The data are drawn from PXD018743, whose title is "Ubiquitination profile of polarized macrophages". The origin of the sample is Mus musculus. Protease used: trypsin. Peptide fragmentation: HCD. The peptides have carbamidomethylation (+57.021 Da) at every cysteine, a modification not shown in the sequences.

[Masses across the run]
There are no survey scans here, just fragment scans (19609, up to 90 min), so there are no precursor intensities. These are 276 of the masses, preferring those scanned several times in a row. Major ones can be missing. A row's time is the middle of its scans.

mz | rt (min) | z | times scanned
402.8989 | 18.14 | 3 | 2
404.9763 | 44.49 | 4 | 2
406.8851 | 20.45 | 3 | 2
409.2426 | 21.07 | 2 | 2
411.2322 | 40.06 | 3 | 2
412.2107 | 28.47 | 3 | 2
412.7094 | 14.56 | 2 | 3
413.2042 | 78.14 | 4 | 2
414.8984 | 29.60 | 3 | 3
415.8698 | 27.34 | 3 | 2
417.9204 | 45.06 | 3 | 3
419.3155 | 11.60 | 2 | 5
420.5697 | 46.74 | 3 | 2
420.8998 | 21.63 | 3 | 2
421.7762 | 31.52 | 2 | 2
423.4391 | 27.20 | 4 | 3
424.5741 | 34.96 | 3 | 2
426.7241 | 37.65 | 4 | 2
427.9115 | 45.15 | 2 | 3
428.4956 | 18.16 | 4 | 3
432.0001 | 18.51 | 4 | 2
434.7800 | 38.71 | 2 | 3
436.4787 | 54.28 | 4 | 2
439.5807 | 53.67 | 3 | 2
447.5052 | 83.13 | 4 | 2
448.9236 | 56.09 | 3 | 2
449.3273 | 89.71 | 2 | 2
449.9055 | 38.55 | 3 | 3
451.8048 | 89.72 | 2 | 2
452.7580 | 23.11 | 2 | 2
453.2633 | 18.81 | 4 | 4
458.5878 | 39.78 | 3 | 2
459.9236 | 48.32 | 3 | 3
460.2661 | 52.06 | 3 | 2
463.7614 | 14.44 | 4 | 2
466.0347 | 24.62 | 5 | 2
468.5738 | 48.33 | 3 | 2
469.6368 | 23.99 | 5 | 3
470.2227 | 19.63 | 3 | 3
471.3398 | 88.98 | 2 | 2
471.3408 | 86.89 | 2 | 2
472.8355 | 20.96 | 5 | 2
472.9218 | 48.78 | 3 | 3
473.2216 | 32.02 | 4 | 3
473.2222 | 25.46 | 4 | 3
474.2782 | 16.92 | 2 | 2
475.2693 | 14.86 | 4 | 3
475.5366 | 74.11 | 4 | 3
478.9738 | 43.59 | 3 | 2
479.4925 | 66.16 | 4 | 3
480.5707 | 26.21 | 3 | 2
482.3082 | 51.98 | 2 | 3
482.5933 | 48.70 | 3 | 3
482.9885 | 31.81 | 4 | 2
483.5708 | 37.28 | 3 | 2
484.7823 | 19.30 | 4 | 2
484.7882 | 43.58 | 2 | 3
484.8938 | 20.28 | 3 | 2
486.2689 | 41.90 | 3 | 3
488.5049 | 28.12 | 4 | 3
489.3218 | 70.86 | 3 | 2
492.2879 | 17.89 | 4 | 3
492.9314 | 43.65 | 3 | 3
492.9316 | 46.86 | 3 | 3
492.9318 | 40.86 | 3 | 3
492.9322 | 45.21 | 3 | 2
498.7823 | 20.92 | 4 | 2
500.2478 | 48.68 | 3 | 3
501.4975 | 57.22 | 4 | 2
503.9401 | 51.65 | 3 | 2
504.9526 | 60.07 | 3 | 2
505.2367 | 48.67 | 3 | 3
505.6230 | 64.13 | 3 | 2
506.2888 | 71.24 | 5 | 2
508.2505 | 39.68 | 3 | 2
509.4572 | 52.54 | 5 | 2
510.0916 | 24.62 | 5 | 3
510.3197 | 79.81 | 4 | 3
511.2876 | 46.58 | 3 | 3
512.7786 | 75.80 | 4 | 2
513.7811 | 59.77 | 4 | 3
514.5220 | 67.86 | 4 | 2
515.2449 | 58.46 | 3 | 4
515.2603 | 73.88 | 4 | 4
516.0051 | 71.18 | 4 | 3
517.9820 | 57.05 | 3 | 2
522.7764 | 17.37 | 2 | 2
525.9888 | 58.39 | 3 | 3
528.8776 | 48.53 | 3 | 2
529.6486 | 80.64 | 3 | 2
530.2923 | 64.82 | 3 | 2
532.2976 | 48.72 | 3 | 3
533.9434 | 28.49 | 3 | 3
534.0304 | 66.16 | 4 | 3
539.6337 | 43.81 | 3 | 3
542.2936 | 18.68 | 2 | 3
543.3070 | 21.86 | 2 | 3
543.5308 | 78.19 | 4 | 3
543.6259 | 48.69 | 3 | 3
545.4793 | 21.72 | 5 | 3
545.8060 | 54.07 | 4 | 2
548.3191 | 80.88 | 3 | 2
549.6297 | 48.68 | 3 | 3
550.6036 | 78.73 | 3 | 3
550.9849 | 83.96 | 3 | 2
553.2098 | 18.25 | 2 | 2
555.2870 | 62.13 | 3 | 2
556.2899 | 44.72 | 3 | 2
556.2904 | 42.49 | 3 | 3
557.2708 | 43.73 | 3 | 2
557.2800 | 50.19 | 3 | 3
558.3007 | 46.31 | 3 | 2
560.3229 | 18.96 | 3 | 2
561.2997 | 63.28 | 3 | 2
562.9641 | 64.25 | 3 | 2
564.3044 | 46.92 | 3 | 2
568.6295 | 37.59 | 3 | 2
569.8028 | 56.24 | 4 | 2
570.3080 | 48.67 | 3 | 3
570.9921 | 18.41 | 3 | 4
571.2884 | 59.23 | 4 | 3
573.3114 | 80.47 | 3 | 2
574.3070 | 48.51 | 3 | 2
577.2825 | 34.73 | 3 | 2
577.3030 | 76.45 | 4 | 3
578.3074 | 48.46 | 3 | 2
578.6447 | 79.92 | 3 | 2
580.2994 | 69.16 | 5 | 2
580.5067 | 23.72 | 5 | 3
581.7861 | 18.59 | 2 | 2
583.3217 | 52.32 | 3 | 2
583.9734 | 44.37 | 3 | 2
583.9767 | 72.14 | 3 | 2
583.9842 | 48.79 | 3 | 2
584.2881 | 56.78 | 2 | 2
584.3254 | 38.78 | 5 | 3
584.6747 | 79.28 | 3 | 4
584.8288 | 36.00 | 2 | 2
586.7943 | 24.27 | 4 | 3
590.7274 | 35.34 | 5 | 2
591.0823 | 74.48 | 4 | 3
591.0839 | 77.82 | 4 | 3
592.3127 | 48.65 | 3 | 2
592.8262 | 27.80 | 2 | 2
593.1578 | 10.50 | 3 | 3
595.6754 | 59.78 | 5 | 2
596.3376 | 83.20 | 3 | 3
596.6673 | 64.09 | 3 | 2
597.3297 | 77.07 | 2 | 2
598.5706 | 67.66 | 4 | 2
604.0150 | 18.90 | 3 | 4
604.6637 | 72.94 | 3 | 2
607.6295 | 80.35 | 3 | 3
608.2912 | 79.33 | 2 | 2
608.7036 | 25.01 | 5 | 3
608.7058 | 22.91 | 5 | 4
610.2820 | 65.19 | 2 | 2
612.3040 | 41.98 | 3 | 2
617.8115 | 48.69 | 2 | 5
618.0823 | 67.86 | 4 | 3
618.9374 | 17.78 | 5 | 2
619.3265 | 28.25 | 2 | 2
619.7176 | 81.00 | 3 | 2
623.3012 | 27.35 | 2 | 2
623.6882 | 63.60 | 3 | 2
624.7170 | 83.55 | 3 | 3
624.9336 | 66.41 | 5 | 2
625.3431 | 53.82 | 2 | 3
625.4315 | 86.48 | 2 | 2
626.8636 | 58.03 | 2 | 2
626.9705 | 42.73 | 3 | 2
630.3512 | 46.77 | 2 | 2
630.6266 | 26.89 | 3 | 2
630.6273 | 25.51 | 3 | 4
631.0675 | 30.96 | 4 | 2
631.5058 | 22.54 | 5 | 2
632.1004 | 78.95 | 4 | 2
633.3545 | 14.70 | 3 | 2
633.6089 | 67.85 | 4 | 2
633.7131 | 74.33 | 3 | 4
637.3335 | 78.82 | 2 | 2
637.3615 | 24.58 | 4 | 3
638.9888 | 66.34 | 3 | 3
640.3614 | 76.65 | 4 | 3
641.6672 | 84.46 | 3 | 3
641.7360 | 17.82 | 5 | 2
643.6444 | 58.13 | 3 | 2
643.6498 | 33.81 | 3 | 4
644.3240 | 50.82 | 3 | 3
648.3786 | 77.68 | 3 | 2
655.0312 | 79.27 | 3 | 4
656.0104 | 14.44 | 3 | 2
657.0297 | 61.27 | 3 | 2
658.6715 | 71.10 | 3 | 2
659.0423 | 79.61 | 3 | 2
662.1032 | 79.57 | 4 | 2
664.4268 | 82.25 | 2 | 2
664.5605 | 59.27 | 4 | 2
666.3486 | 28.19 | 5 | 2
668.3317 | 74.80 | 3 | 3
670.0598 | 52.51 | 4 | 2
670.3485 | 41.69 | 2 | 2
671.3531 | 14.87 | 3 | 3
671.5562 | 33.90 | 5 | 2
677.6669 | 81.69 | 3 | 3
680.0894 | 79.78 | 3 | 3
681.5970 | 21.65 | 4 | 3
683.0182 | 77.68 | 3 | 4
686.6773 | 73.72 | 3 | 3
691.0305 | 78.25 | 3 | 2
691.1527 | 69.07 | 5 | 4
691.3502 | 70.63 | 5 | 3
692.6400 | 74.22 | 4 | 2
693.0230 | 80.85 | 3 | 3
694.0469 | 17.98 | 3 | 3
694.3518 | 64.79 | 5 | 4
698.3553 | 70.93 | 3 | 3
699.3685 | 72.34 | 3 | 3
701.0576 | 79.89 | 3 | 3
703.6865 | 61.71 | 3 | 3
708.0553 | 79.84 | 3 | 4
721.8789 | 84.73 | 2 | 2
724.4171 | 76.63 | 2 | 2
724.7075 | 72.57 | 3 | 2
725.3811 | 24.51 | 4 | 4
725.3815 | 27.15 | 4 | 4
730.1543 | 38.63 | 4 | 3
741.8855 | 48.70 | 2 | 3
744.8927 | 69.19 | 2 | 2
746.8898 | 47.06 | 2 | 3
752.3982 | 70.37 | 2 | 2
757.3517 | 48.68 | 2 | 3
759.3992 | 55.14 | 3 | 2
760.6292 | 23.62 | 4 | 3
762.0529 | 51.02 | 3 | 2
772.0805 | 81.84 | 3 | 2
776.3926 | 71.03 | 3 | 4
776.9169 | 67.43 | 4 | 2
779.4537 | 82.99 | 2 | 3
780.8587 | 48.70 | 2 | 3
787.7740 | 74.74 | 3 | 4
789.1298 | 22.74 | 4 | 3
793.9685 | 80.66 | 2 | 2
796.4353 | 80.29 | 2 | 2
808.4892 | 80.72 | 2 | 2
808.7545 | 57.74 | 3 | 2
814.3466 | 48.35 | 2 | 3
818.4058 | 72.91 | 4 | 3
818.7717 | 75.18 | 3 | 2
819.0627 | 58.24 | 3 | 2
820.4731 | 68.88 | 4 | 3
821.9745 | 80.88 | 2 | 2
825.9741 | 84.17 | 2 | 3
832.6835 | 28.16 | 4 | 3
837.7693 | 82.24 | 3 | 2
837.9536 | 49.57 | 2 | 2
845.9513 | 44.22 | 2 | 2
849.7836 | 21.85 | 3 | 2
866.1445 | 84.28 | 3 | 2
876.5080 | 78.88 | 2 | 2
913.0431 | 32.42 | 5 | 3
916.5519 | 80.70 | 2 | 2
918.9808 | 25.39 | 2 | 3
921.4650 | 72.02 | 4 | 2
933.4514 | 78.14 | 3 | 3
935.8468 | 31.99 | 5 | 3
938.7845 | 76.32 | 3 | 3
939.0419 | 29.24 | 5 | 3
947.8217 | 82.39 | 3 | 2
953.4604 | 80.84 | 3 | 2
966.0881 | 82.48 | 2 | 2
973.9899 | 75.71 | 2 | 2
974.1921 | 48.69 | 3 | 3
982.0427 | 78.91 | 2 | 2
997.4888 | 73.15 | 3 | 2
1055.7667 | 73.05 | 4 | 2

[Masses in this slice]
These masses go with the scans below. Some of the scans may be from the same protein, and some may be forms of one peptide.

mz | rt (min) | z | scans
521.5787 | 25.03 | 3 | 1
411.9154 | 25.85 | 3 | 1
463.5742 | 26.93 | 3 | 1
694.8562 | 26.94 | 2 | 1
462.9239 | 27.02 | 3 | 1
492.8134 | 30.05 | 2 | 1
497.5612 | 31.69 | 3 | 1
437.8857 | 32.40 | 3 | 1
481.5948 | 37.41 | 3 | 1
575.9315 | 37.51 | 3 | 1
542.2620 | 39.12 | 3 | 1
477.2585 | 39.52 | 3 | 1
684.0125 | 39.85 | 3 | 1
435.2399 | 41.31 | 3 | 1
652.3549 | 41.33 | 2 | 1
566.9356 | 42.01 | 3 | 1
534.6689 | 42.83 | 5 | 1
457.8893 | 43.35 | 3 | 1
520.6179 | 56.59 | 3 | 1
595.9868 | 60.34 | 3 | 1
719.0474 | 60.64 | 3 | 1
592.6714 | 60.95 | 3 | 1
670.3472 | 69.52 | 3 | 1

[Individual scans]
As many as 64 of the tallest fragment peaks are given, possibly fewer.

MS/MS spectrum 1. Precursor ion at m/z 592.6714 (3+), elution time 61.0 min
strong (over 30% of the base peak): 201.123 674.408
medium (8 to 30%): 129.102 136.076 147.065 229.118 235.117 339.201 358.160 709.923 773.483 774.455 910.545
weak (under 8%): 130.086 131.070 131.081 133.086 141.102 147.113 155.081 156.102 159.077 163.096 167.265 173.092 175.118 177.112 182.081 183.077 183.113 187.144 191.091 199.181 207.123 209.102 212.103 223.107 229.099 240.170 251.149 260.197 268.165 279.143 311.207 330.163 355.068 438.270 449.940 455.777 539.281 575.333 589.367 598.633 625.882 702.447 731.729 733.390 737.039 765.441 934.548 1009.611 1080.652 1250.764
Best hit: DIEAPGIAVHALSK(+114.04)IK
ID confidence: 0.99
What each peak is: 147.113 is y1 | 260.197 is y2 | 589.367 is y4 | 702.447 is y5 | 773.483 is y6 | 910.545 is y7 | 455.777 is y7²⁺ | 1009.611 is y8 | 1080.652 is y9 | 1250.764 is y11 | 625.882 is y11²⁺ | 674.408 is y12²⁺ | 709.923 is y13²⁺ | 774.455 is y14²⁺ | 229.118 is b2 | 358.160 is b3 | 129.102 is y1-H2O | 130.086 is y1-NH3 | 765.441 is y14-H2O²⁺ | 201.123 is a2 | 330.163 is a3 | 155.081 is internal PG | 209.102 is internal HA | 268.165 is internal PGI | 339.201 is internal APGI | 438.270 is internal PGIAV | 575.333 is internal PGIAVH

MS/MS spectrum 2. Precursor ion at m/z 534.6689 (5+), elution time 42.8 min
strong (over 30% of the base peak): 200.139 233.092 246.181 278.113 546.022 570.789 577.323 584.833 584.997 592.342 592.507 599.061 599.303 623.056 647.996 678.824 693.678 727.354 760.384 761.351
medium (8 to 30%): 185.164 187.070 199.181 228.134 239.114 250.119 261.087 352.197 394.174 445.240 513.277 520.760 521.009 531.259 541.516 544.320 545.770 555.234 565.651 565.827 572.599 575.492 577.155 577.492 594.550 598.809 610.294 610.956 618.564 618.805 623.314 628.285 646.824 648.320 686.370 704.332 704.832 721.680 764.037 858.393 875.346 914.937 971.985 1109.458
Best hit: YNLVTHILGHNGIKPHSCPHCSK
ID confidence: 0.99
What each peak is: 394.174 is y3 | 628.285 is y5 | 875.346 is y7 | 1109.458 is y9 | 555.234 is y9²⁺ | 704.332 is y12²⁺ | 761.351 is y13²⁺ | 858.393 is y15²⁺ | 572.599 is y15³⁺ | 914.937 is y16²⁺ | 610.294 is y16³⁺ | 693.678 is y18³⁺ | 727.354 is y19³⁺ | 760.384 is y20³⁺ | 278.113 is b2 | 261.087 is b2-NH3 | 623.314 is b11-NH3²⁺ | 250.119 is a2 | 531.259 is prec-NH3⁵⁺ | 352.197 is internal THI

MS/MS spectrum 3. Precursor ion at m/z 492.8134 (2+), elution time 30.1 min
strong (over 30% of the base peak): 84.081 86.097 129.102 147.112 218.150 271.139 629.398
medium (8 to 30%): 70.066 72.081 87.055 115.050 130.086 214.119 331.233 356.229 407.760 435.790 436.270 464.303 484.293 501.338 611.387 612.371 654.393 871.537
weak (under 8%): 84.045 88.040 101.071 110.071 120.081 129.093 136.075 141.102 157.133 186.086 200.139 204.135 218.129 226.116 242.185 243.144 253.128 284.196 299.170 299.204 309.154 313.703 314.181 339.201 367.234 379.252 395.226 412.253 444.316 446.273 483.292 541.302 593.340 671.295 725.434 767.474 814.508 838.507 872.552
Best hit: LK(+114.04)QGLLAK
ID confidence: 0.99
What each peak is: 147.112 is y1 | 218.150 is y2 | 331.233 is y3 | 444.316 is y4 | 501.338 is y5 | 629.398 is y6 | 871.537 is y7 | 436.270 is y7²⁺ | 356.229 is b2 | 484.293 is b3 | 541.302 is b4 | 654.393 is b5 | 767.474 is b6 | 838.507 is b7 | 129.102 is y1-H2O | 130.086 is y1-NH3 | 200.139 is y2-H2O | 612.371 is y6-NH3 | 339.201 is b2-NH3 | 186.086 is internal QG | 284.196 is internal GLL | 299.170 is internal QGL | 412.253 is internal QGLL | 84.045 is imm Q-NH3 | 84.081 is imm K-NH3 | 86.097 is imm L/I | 101.071 is imm Q

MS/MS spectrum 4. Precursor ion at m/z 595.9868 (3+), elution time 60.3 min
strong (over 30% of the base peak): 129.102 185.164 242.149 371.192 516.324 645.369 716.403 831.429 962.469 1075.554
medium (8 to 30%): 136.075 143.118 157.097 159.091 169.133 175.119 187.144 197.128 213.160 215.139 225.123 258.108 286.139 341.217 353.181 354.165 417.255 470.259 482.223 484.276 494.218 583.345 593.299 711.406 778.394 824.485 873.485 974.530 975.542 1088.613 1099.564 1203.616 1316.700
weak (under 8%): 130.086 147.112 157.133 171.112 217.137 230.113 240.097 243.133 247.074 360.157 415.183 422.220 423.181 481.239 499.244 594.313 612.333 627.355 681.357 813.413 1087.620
Best hit: VLQELQLMDAEVK(+114.04)R
ID confidence: 0.99
What each peak is: 175.119 is y1 | 417.255 is y2 | 516.324 is y3 | 645.369 is y4 | 716.403 is y5 | 831.429 is y6 | 962.469 is y7 | 1075.554 is y8 | 1203.616 is y9 | 1316.700 is y10 | 213.160 is b2 | 341.217 is b3 | 470.259 is b4 | 583.345 is b5 | 711.406 is b6 | 824.485 is b7 | 627.355 is y4-H2O | 813.413 is y6-H2O | 593.299 is y9-H2O²⁺ | 778.394 is y12-H2O²⁺ | 185.164 is a2 | 215.139 is internal EL-CO | 225.123 is internal EL-H2O | 230.113 is internal QE-CO | 240.097 is internal QE-H2O | 242.149 is internal LQ | 243.133 is internal EL | 247.074 is internal MD | 258.108 is internal QE | 353.181 is internal LQE-H2O | 360.157 is internal LMD | 371.192 is internal LQE | 415.183 is internal DAEV | 484.276 is internal LQEL

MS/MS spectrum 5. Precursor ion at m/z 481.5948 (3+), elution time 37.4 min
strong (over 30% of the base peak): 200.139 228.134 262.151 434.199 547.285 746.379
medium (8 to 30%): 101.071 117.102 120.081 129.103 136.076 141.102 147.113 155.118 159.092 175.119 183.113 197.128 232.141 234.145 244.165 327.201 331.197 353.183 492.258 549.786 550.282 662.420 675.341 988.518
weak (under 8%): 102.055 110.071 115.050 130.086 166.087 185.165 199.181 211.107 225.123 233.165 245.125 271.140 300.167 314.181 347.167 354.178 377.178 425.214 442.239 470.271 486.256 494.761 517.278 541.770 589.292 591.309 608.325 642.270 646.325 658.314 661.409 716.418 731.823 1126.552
Best hit: NLVQK(+114.04)AQLGDSR
ID confidence: 0.99
What each peak is: 175.119 is y1 | 262.151 is y2 | 377.178 is y3 | 434.199 is y4 | 547.285 is y5 | 675.341 is y6 | 746.379 is y7 | 988.518 is y8 | 494.761 is y8²⁺ | 608.325 is y10²⁺ | 228.134 is b2 | 327.201 is b3 | 245.125 is y2-NH3 | 658.314 is y6-NH3 | 549.786 is y9-H2O²⁺ | 550.282 is y9-NH3²⁺ | 211.107 is b2-NH3 | 200.139 is a2 | 314.181 is internal K(+114.04)A | 442.239 is internal QK(+114.04)A | 470.271 is internal VQK(+114.04) | 101.071 is imm Q

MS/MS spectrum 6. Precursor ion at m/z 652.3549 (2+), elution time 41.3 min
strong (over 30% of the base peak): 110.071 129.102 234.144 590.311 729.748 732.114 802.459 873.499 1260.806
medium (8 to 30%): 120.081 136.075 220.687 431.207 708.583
Best hit: MGK(+114.04)AVLDLQSK
ID confidence: 0.90
What each peak is: 234.144 is y2 | 590.311 is y5 | 802.459 is y7 | 873.499 is y8 | 431.207 is b3 | 129.102 is y1-H2O

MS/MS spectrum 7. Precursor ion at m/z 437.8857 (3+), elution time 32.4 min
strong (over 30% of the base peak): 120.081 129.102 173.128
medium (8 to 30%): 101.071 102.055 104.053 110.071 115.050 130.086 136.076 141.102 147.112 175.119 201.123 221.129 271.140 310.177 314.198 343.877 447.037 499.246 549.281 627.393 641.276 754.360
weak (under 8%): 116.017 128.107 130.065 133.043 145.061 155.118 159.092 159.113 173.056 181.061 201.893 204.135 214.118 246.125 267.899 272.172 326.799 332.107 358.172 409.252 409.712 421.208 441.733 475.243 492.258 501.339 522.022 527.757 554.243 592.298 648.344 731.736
Best hit: TVDK(+114.04)LSDEYK
ID confidence: 0.99
What each peak is: 147.112 is y1 | 310.177 is y2 | 554.243 is y4 | 641.276 is y5 | 754.360 is y6 | 201.123 is b2 | 129.102 is y1-H2O | 130.086 is y1-NH3 | 421.208 is y3-H2O | 173.128 is a2 | 332.107 is internal SDE | 358.172 is internal DK(+114.04) | 102.055 is imm E | 136.076 is imm Y

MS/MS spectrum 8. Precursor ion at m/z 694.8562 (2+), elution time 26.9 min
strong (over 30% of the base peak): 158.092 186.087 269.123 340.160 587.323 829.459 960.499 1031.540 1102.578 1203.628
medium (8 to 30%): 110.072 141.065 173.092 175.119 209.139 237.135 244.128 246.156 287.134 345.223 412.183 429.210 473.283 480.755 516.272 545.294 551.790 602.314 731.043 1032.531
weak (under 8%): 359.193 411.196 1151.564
Best hit: NATAAMK(+114.04)NQVAR
ID confidence: 0.99
What each peak is: 175.119 is y1 | 246.156 is y2 | 345.223 is y3 | 473.283 is y4 | 587.323 is y5 | 829.459 is y6 | 960.499 is y7 | 480.755 is y7²⁺ | 1031.540 is y8 | 516.272 is y8²⁺ | 1102.578 is y9 | 551.790 is y9²⁺ | 1203.628 is y10 | 602.314 is y10²⁺ | 186.087 is b2 | 287.134 is b3 | 429.210 is b5 | 269.123 is b3-H2O | 340.160 is b4-H2O | 411.196 is b5-H2O | 412.183 is b5-NH3 | 158.092 is a2 | 173.092 is internal AT | 244.128 is internal ATA

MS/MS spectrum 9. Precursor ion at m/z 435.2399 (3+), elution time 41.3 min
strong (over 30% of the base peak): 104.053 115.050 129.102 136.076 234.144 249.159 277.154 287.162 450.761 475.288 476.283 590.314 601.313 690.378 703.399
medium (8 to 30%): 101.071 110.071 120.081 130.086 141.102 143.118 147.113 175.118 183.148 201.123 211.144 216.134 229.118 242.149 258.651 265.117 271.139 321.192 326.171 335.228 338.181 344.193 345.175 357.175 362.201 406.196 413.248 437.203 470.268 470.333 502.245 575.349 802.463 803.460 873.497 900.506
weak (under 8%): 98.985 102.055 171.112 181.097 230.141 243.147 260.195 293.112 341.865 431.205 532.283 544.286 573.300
The same neutral mass as scan 6, at another charge and at about the same time. Shared peaks include scan 6's b3, y2, y5, y7 and y8.
Best hit: MGK(+114.04)AVLDLQSK
ID confidence: 0.99
What each peak is: 147.113 is y1 | 234.144 is y2 | 362.201 is y3 | 475.288 is y4 | 590.314 is y5 | 703.399 is y6 | 802.463 is y7 | 873.497 is y8 | 431.205 is b3 | 502.245 is b4 | 601.313 is b5 | 129.102 is y1-H2O | 130.086 is y1-NH3 | 216.134 is y2-H2O | 344.193 is y3-H2O | 345.175 is y3-NH3 | 357.175 is internal DLQ | 413.248 is internal K(+114.04)AV | 101.071 is imm Q | 104.053 is imm M

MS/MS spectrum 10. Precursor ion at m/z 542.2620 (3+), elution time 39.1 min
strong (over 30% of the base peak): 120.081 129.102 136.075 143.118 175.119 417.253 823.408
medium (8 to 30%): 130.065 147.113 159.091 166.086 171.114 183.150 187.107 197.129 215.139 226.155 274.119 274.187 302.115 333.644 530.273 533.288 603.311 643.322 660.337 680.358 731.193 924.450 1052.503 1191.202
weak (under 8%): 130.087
Best hit: VADWTGATYQDK(+114.04)R
ID confidence: 0.99
What each peak is: 175.119 is y1 | 417.253 is y2 | 660.337 is y4 | 823.408 is y5 | 924.450 is y6 | 1052.503 is y8 | 171.114 is b2 | 643.322 is y4-NH3 | 143.118 is a2 | 274.119 is internal DW-CO | 302.115 is internal DW | 136.075 is imm Y | 159.091 is imm W

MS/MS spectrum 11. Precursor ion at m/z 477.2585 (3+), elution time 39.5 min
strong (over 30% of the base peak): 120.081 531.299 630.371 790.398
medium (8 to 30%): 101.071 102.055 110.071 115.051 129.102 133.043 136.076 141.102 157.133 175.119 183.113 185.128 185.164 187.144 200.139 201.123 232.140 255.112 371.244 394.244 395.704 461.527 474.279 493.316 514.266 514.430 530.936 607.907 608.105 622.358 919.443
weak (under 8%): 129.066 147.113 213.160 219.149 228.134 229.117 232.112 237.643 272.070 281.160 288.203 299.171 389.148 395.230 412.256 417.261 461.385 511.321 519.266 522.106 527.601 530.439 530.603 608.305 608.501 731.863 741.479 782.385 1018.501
Best hit: QVALVECVGK(+114.04)GR
ID confidence: 0.99
What each peak is: 175.119 is y1 | 232.140 is y2 | 474.279 is y3 | 237.643 is y3²⁺ | 531.299 is y4 | 630.371 is y5 | 790.398 is y6 | 395.704 is y6²⁺ | 919.443 is y7 | 1018.501 is y8 | 228.134 is b2 | 299.171 is b3 | 412.256 is b4 | 511.321 is b5 | 281.160 is b3-H2O | 394.244 is b4-H2O | 395.230 is b4-NH3 | 493.316 is b5-H2O | 622.358 is b6-H2O | 782.385 is b7-H2O | 101.071 is a1 | 200.139 is a2 | 157.133 is internal AL-CO | 185.128 is internal AL | 185.164 is internal LV-CO | 201.123 is internal VE-CO | 213.160 is internal LV | 229.117 is internal VE | 389.148 is internal VEC | 102.055 is imm E | 133.043 is imm C(cam)

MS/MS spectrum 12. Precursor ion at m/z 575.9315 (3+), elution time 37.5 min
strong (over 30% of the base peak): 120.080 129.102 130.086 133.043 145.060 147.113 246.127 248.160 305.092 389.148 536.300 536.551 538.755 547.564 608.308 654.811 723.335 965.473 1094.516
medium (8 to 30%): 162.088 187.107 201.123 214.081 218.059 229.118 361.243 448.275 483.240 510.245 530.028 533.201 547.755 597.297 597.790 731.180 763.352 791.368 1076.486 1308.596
Best hit: SGCLDVEK(+114.04)DCSITK
ID confidence: 0.99
What each peak is: 147.113 is y1 | 248.160 is y2 | 361.243 is y3 | 448.275 is y4 | 608.308 is y5 | 723.335 is y6 | 965.473 is y7 | 483.240 is y7²⁺ | 1094.516 is y8 | 547.755 is y8²⁺ | 597.297 is y9²⁺ | 1308.596 is y10 | 654.811 is y10²⁺ | 791.368 is y12²⁺ | 145.060 is b2 | 305.092 is b3 | 533.201 is b5 | 129.102 is y1-H2O | 130.086 is y1-NH3 | 538.755 is y8-H2O²⁺ | 201.123 is internal SI | 218.059 is internal GC | 229.118 is internal LD | 389.148 is internal CLD | 133.043 is imm C(cam)

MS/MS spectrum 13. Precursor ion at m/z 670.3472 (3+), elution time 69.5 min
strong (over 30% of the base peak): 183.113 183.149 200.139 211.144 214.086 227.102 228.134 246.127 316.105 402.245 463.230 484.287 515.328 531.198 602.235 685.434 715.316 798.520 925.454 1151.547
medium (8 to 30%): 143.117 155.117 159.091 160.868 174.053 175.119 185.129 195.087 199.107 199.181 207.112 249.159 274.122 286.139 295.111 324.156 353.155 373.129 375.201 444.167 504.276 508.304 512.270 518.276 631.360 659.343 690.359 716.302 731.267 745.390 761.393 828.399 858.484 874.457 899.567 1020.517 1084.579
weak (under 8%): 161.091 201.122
Best hit: NLFK(+114.04)QLPEPLLASAGHC
ID confidence: 0.99
What each peak is: 316.105 is y2 | 373.129 is y3 | 444.167 is y4 | 531.198 is y5 | 602.235 is y6 | 715.316 is y7 | 828.399 is y8 | 925.454 is y9 | 463.230 is y9²⁺ | 1151.547 is y11 | 228.134 is b2 | 375.201 is b3 | 745.390 is b5 | 858.484 is b6 | 1084.579 is b8 | 200.139 is a2 | 324.156 is internal PEP | 353.155 is internal SAGH | 484.287 is internal K(+114.04)QL

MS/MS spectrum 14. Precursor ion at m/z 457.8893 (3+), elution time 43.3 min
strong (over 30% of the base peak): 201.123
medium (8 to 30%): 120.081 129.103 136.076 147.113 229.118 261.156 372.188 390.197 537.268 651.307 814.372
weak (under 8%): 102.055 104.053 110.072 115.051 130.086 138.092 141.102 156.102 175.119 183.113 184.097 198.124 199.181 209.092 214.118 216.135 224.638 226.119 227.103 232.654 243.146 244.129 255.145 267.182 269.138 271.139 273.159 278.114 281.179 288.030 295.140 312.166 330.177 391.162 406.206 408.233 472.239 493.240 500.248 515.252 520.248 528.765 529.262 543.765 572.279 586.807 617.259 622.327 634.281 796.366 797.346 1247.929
Best hit: DLSK(+114.04)YNFENK
ID confidence: 0.99
What each peak is: 147.113 is y1 | 261.156 is y2 | 390.197 is y3 | 537.268 is y4 | 269.138 is y4²⁺ | 651.307 is y5 | 814.372 is y6 | 528.765 is y7²⁺ | 572.279 is y8²⁺ | 229.118 is b2 | 129.103 is y1-H2O | 130.086 is y1-NH3 | 243.146 is y2-H2O | 244.129 is y2-NH3 | 372.188 is y3-H2O | 520.248 is y4-NH3 | 634.281 is y5-NH3 | 796.366 is y6-H2O | 797.346 is y6-NH3 | 271.139 is b4-NH3²⁺ | 201.123 is a2 | 278.114 is internal YN | 312.166 is internal SK(+114.04)-H2O | 330.177 is internal SK(+114.04) | 391.162 is internal NFE | 406.206 is internal K(+114.04)Y | 493.240 is internal SK(+114.04)Y | 102.055 is imm E | 120.081 is imm F | 136.076 is imm Y

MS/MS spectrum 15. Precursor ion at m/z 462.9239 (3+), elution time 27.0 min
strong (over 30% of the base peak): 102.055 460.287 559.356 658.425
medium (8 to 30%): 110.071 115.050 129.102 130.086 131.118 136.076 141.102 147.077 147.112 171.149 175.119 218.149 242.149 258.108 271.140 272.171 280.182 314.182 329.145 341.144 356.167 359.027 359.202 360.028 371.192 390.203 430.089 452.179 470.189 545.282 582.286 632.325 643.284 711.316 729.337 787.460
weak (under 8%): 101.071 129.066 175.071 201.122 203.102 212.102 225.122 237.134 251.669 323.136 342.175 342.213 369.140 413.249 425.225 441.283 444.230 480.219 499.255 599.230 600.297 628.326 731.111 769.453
Best hit: IQEAGTEVVK(+114.04)AK
ID confidence: 0.99
What each peak is: 147.112 is y1 | 218.149 is y2 | 460.287 is y3 | 559.356 is y4 | 280.182 is y4²⁺ | 658.425 is y5 | 787.460 is y6 | 242.149 is b2 | 371.192 is b3 | 499.255 is b5 | 600.297 is b6 | 729.337 is b7 | 129.102 is y1-H2O | 130.086 is y1-NH3 | 201.122 is y2-NH3 | 769.453 is y6-H2O | 225.122 is b2-NH3 | 582.286 is b6-H2O | 129.066 is internal AG | 258.108 is internal QE | 314.182 is internal K(+114.04)A | 329.145 is internal QEA | 342.213 is internal VK(+114.04) | 413.249 is internal VK(+114.04)A | 441.283 is internal VVK(+114.04) | 101.071 is imm Q | 102.055 is imm E

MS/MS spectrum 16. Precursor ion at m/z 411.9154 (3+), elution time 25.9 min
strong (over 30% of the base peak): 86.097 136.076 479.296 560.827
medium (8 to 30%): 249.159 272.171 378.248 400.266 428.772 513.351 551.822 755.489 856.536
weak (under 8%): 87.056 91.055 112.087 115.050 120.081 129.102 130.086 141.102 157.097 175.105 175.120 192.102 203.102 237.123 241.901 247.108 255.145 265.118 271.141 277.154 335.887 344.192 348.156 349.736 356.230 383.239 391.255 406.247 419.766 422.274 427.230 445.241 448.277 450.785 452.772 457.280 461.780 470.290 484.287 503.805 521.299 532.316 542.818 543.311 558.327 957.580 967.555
Best hit: IYTTK(+114.04)IKPR
ID confidence: 0.99
What each peak is: 175.120 is y1 | 272.171 is y2 | 400.266 is y3 | 513.351 is y4 | 755.489 is y5 | 378.248 is y5²⁺ | 856.536 is y6 | 428.772 is y6²⁺ | 957.580 is y7 | 479.296 is y7²⁺ | 560.827 is y8²⁺ | 277.154 is b2 | 255.145 is y2-NH3 | 383.239 is y3-NH3 | 419.766 is y6-H2O²⁺ | 470.290 is y7-H2O²⁺ | 551.822 is y8-H2O²⁺ | 249.159 is a2 | 203.102 is internal TT | 237.123 is internal YT-CO | 247.108 is internal YT-H2O | 265.118 is internal YT | 344.192 is internal TK(+114.04) | 356.230 is internal K(+114.04)I | 427.230 is internal TTK(+114.04)-H2O | 445.241 is internal TTK(+114.04) | 457.280 is internal TK(+114.04)I | 558.327 is internal TTK(+114.04)I | 86.097 is imm L/I | 112.087 is imm R-NH3 | 136.076 is imm Y

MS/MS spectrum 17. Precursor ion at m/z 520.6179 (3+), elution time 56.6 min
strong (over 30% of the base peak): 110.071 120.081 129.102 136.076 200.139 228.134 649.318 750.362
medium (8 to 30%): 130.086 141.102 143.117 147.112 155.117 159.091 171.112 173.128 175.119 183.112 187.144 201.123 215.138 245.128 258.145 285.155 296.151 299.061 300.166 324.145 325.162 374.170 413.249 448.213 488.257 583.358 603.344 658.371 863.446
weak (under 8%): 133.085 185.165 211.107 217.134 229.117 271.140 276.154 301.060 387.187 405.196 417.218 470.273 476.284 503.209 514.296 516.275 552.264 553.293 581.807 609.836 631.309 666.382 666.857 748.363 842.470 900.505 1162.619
Best hit: NLGIGK(+114.04)ITPFEEK
ID confidence: 0.99
What each peak is: 147.112 is y1 | 276.154 is y2 | 405.196 is y3 | 552.264 is y4 | 649.318 is y5 | 325.162 is y5²⁺ | 750.362 is y6 | 863.446 is y7 | 553.293 is y8²⁺ | 1162.619 is y9 | 581.807 is y9²⁺ | 666.857 is y11²⁺ | 228.134 is b2 | 285.155 is b3 | 129.102 is y1-H2O | 130.086 is y1-NH3 | 258.145 is y2-H2O | 387.187 is y3-H2O | 631.309 is y5-H2O | 211.107 is b2-NH3 | 200.139 is a2 | 143.117 is internal LG-CO | 171.112 is internal LG | 187.144 is internal IT-CO | 215.138 is internal IT | 217.134 is internal PF-CO | 245.128 is internal PF | 300.166 is internal GK(+114.04) | 374.170 is internal PFE | 413.249 is internal IGK(+114.04) | 470.273 is internal GIGK(+114.04) | 503.209 is internal PFEE | 514.296 is internal GK(+114.04)IT | 120.081 is imm F

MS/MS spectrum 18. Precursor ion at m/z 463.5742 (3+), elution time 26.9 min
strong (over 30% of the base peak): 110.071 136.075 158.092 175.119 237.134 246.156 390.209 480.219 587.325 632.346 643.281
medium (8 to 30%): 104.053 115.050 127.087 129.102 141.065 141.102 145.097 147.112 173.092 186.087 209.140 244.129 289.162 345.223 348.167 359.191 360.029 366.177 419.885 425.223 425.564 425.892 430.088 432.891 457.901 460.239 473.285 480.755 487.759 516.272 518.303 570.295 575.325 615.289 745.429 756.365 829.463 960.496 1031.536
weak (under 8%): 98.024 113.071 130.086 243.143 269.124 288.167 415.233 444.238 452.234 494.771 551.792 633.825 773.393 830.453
The same neutral mass as scan 8, in a different charge state and at about the same time. Recurring here: that scan's y4, y5, y6, y7, y7²⁺, y8, y8²⁺ and y9²⁺.
Best hit: NATAAMK(+114.04)NQVAR
ID confidence: 0.99
What each peak is: 175.119 is y1 | 246.156 is y2 | 345.223 is y3 | 473.285 is y4 | 587.325 is y5 | 829.463 is y6 | 415.233 is y6²⁺ | 960.496 is y7 | 480.755 is y7²⁺ | 1031.536 is y8 | 516.272 is y8²⁺ | 551.792 is y9²⁺ | 186.087 is b2 | 570.295 is y5-NH3 | 269.124 is b3-H2O | 158.092 is a2 | 457.901 is prec-NH3³⁺ | 244.129 is internal ATA | 104.053 is imm M

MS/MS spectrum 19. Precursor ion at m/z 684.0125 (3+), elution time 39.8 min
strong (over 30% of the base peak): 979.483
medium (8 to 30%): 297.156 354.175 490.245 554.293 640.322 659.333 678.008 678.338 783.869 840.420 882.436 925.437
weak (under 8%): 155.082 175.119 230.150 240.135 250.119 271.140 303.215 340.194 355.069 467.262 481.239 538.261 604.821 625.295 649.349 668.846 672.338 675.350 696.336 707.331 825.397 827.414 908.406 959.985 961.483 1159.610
Best hit: QK(+114.04)LDDQTKPGSLSFSER
ID confidence: 0.99
What each peak is: 175.119 is y1 | 538.261 is y4 | 625.295 is y5 | 882.436 is y8 | 979.483 is y9 | 490.245 is y9²⁺ | 554.293 is y10²⁺ | 604.821 is y11²⁺ | 668.846 is y12²⁺ | 783.869 is y14²⁺ | 840.420 is y15²⁺ | 961.483 is y16²⁺ | 481.239 is y9-H2O²⁺ | 354.175 is b2-NH3 | 467.262 is b3-NH3 | 696.336 is b5-H2O | 925.437 is b7-H2O | 678.008 is prec-H2O³⁺ | 678.338 is prec-NH3³⁺ | 155.082 is internal PG | 230.150 is internal TK

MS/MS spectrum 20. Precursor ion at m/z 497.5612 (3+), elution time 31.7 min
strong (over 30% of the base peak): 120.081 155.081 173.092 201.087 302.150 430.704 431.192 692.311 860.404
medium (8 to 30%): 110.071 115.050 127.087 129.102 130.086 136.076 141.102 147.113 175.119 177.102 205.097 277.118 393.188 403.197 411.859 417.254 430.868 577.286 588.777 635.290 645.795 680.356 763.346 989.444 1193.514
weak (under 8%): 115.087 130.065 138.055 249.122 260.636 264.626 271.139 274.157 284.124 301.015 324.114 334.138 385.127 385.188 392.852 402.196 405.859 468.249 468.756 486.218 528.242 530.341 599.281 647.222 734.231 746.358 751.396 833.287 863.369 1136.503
Best hit: AEPGFEPADCK(+114.04)R
ID confidence: 0.99
What each peak is: 175.119 is y1 | 417.254 is y2 | 577.286 is y3 | 692.311 is y4 | 763.346 is y5 | 860.404 is y6 | 430.704 is y6²⁺ | 989.444 is y7 | 1136.503 is y8 | 645.795 is y10²⁺ | 430.868 is y10³⁺ | 201.087 is b2 | 486.218 is y7-H2O²⁺ | 173.092 is a2 | 127.087 is internal PG-CO | 155.081 is internal PG | 177.102 is internal GF-CO | 205.097 is internal GF | 249.122 is internal FE-CO | 277.118 is internal FE | 284.124 is internal EPG | 302.150 is internal PGF | 334.138 is internal GFE | 431.192 is internal EPGF | 528.242 is internal PGFEP | 599.281 is internal PGFEPA | 120.081 is imm F

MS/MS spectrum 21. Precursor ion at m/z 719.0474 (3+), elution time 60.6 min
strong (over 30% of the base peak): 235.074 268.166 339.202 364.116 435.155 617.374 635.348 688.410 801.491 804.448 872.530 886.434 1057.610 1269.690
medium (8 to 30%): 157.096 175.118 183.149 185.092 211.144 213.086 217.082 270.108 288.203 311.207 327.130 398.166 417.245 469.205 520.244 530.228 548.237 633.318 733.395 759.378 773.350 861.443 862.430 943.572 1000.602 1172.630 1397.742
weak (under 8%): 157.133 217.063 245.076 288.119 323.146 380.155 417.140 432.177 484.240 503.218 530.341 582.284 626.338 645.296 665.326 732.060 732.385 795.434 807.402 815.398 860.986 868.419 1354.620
Best hit: M(+15.99)SEALPLGAPDGGAALASK(+114.04)LR
ID confidence: 0.99
What each peak is: 175.118 is y1 | 288.203 is y2 | 530.341 is y3 | 617.374 is y4 | 688.410 is y5 | 801.491 is y6 | 872.530 is y7 | 943.572 is y8 | 1000.602 is y9 | 1057.610 is y10 | 1172.630 is y11 | 1269.690 is y12 | 635.348 is y12²⁺ | 1397.742 is y14 | 804.448 is y16²⁺ | 860.986 is y17²⁺ | 235.074 is b2 | 364.116 is b3 | 435.155 is b4 | 548.237 is b5 | 645.296 is b6 | 815.398 is b8 | 886.434 is b9 | 1354.620 is b15 | 626.338 is y12-H2O²⁺ | 795.434 is y16-H2O²⁺ | 217.063 is b2-H2O | 417.140 is b4-H2O | 484.240 is b5-CH4SO | 530.228 is b5-H2O | 868.419 is b9-H2O | 520.244 is a5 | 183.149 is internal LP-CO | 185.092 is internal PD-CO | 211.144 is internal LP | 213.086 is internal PD | 217.082 is internal SE | 268.166 is internal PLG | 270.108 is internal PDG | 288.119 is internal SEA | 327.130 is internal PDGG | 339.202 is internal PLGA | 398.166 is internal PDGGA | 469.205 is internal PDGGAA

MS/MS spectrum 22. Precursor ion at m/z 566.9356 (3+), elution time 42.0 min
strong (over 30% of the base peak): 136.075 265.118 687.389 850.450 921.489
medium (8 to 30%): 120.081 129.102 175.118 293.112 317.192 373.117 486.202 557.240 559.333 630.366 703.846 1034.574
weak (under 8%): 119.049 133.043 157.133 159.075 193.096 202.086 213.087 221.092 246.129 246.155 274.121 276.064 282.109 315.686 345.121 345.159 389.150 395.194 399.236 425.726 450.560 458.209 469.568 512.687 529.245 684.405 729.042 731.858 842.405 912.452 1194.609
Best hit: YEPDCLAYGAK(+114.04)AAR
ID confidence: 0.99
What each peak is: 175.118 is y1 | 246.155 is y2 | 317.192 is y3 | 559.333 is y4 | 630.366 is y5 | 315.686 is y5²⁺ | 687.389 is y6 | 850.450 is y7 | 425.726 is y7²⁺ | 921.489 is y8 | 1034.574 is y9 | 1194.609 is y10 | 703.846 is y12²⁺ | 469.568 is y12³⁺ | 293.112 is b2 | 265.118 is a2 | 193.096 is internal YG-CO | 213.087 is internal PD | 221.092 is internal YG | 246.129 is internal CL-CO | 274.121 is internal CL | 276.064 is internal DC | 345.159 is internal CLA | 373.117 is internal PDC | 389.150 is internal DCL | 486.202 is internal PDCL | 557.240 is internal PDCLA | 133.043 is imm C(cam) | 136.075 is imm Y

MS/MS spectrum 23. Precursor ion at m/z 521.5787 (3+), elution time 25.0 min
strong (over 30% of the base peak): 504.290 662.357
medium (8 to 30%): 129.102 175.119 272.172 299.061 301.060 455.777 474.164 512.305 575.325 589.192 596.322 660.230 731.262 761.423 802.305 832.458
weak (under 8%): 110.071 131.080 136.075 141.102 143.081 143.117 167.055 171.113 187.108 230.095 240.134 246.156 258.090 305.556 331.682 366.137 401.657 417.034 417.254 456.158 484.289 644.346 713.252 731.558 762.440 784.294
Best hit: PCSEDAAAVSASK(+114.04)R
ID confidence: 0.99
What each peak is: 175.119 is y1 | 417.254 is y2 | 504.290 is y3 | 575.325 is y4 | 662.357 is y5 | 331.682 is y5²⁺ | 761.423 is y6 | 832.458 is y7 | 258.090 is b2 | 474.164 is b4 | 589.192 is b5 | 660.230 is b6 | 731.262 is b7 | 802.305 is b8 | 644.346 is y5-H2O | 456.158 is b4-H2O | 713.252 is b7-H2O | 784.294 is b8-H2O | 230.095 is a2 | 143.081 is internal AA | 143.117 is internal AV-CO | 171.113 is internal AV | 187.108 is internal VS

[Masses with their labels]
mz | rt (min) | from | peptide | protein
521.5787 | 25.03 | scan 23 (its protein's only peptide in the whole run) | PCSEDAAAVSASK(+114.04)R | Dut (rests on one peptide)
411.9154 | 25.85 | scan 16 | IYTTK(+114.04)IKPR | Ahnak
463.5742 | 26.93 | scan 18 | NATAAMK(+114.04)NQVAR | Runx1
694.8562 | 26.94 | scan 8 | NATAAMK(+114.04)NQVAR | Runx1
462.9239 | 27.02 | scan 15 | IQEAGTEVVK(+114.04)AK | Mdh2
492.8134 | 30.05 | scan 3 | LK(+114.04)QGLLAK | Sbno2
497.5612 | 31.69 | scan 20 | AEPGFEPADCK(+114.04)R | Cebpb
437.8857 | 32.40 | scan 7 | TVDK(+114.04)LSDEYK | Cebpb
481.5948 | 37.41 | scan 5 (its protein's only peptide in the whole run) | NLVQK(+114.04)AQLGDSR | Rusc1 (rests on one peptide)
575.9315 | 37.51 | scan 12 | SGCLDVEK(+114.04)DCSITK | Sbno2
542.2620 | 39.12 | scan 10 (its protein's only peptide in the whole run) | VADWTGATYQDK(+114.04)R | Eif3d (rests on one peptide)
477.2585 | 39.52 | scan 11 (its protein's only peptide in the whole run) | QVALVECVGK(+114.04)GR | Acvrl1 (rests on one peptide)
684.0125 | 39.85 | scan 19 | QK(+114.04)LDDQTKPGSLSFSER | Runx1
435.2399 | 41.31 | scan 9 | MGK(+114.04)AVLDLQSK | Sbno2
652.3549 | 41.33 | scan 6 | MGK(+114.04)AVLDLQSK | Sbno2
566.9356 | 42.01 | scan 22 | YEPDCLAYGAK(+114.04)AAR | Cebpb
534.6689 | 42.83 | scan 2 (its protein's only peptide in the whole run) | YNLVTHILGHNGIKPHSCPHCSK | Znf710 (rests on one peptide)
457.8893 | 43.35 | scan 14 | DLSK(+114.04)YNFENK | Sbno2
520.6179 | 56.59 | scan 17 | NLGIGK(+114.04)ITPFEEK | Mdh2
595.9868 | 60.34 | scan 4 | VLQELQLMDAEVK(+114.04)R | Sbno2
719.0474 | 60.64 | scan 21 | M(+15.99)SEALPLGAPDGGAALASK(+114.04)LR | Runx1
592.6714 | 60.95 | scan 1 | DIEAPGIAVHALSK(+114.04)IK | Sbno2
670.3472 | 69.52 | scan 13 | NLFK(+114.04)QLPEPLLASAGHC | Cebpb

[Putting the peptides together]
- Scans 1, 3, 4, 6, 9, 12 and 14: 6 peptides of Protein strawberry notch homolog 2 (Sbno2, Q7TNB8). These scans cover residues 317-332, 395-405, 708-715, 885-894, 948-961 and 1212-1225 of its 1349 residues.
- Scans 7, 13, 20 and 22: 4 peptides of CCAAT/enhancer-binding protein beta (Cebpb, P28033). These scans cover residues 29-42, 134-145, 217-226 and 280-296 of its 296 residues.
- Scans 8, 18, 19 and 21: 3 peptides of Runt-related transcription factor (Runx1, Q3UM65). These scans cover residues 39-59, 133-144 and 195-211 of its 465 residues.
- Scans 15 and 17: 2 peptides of Malate dehydrogenase, mitochondrial (Mdh2, P08249). These scans cover residues 230-241 and 302-314 of its 338 residues.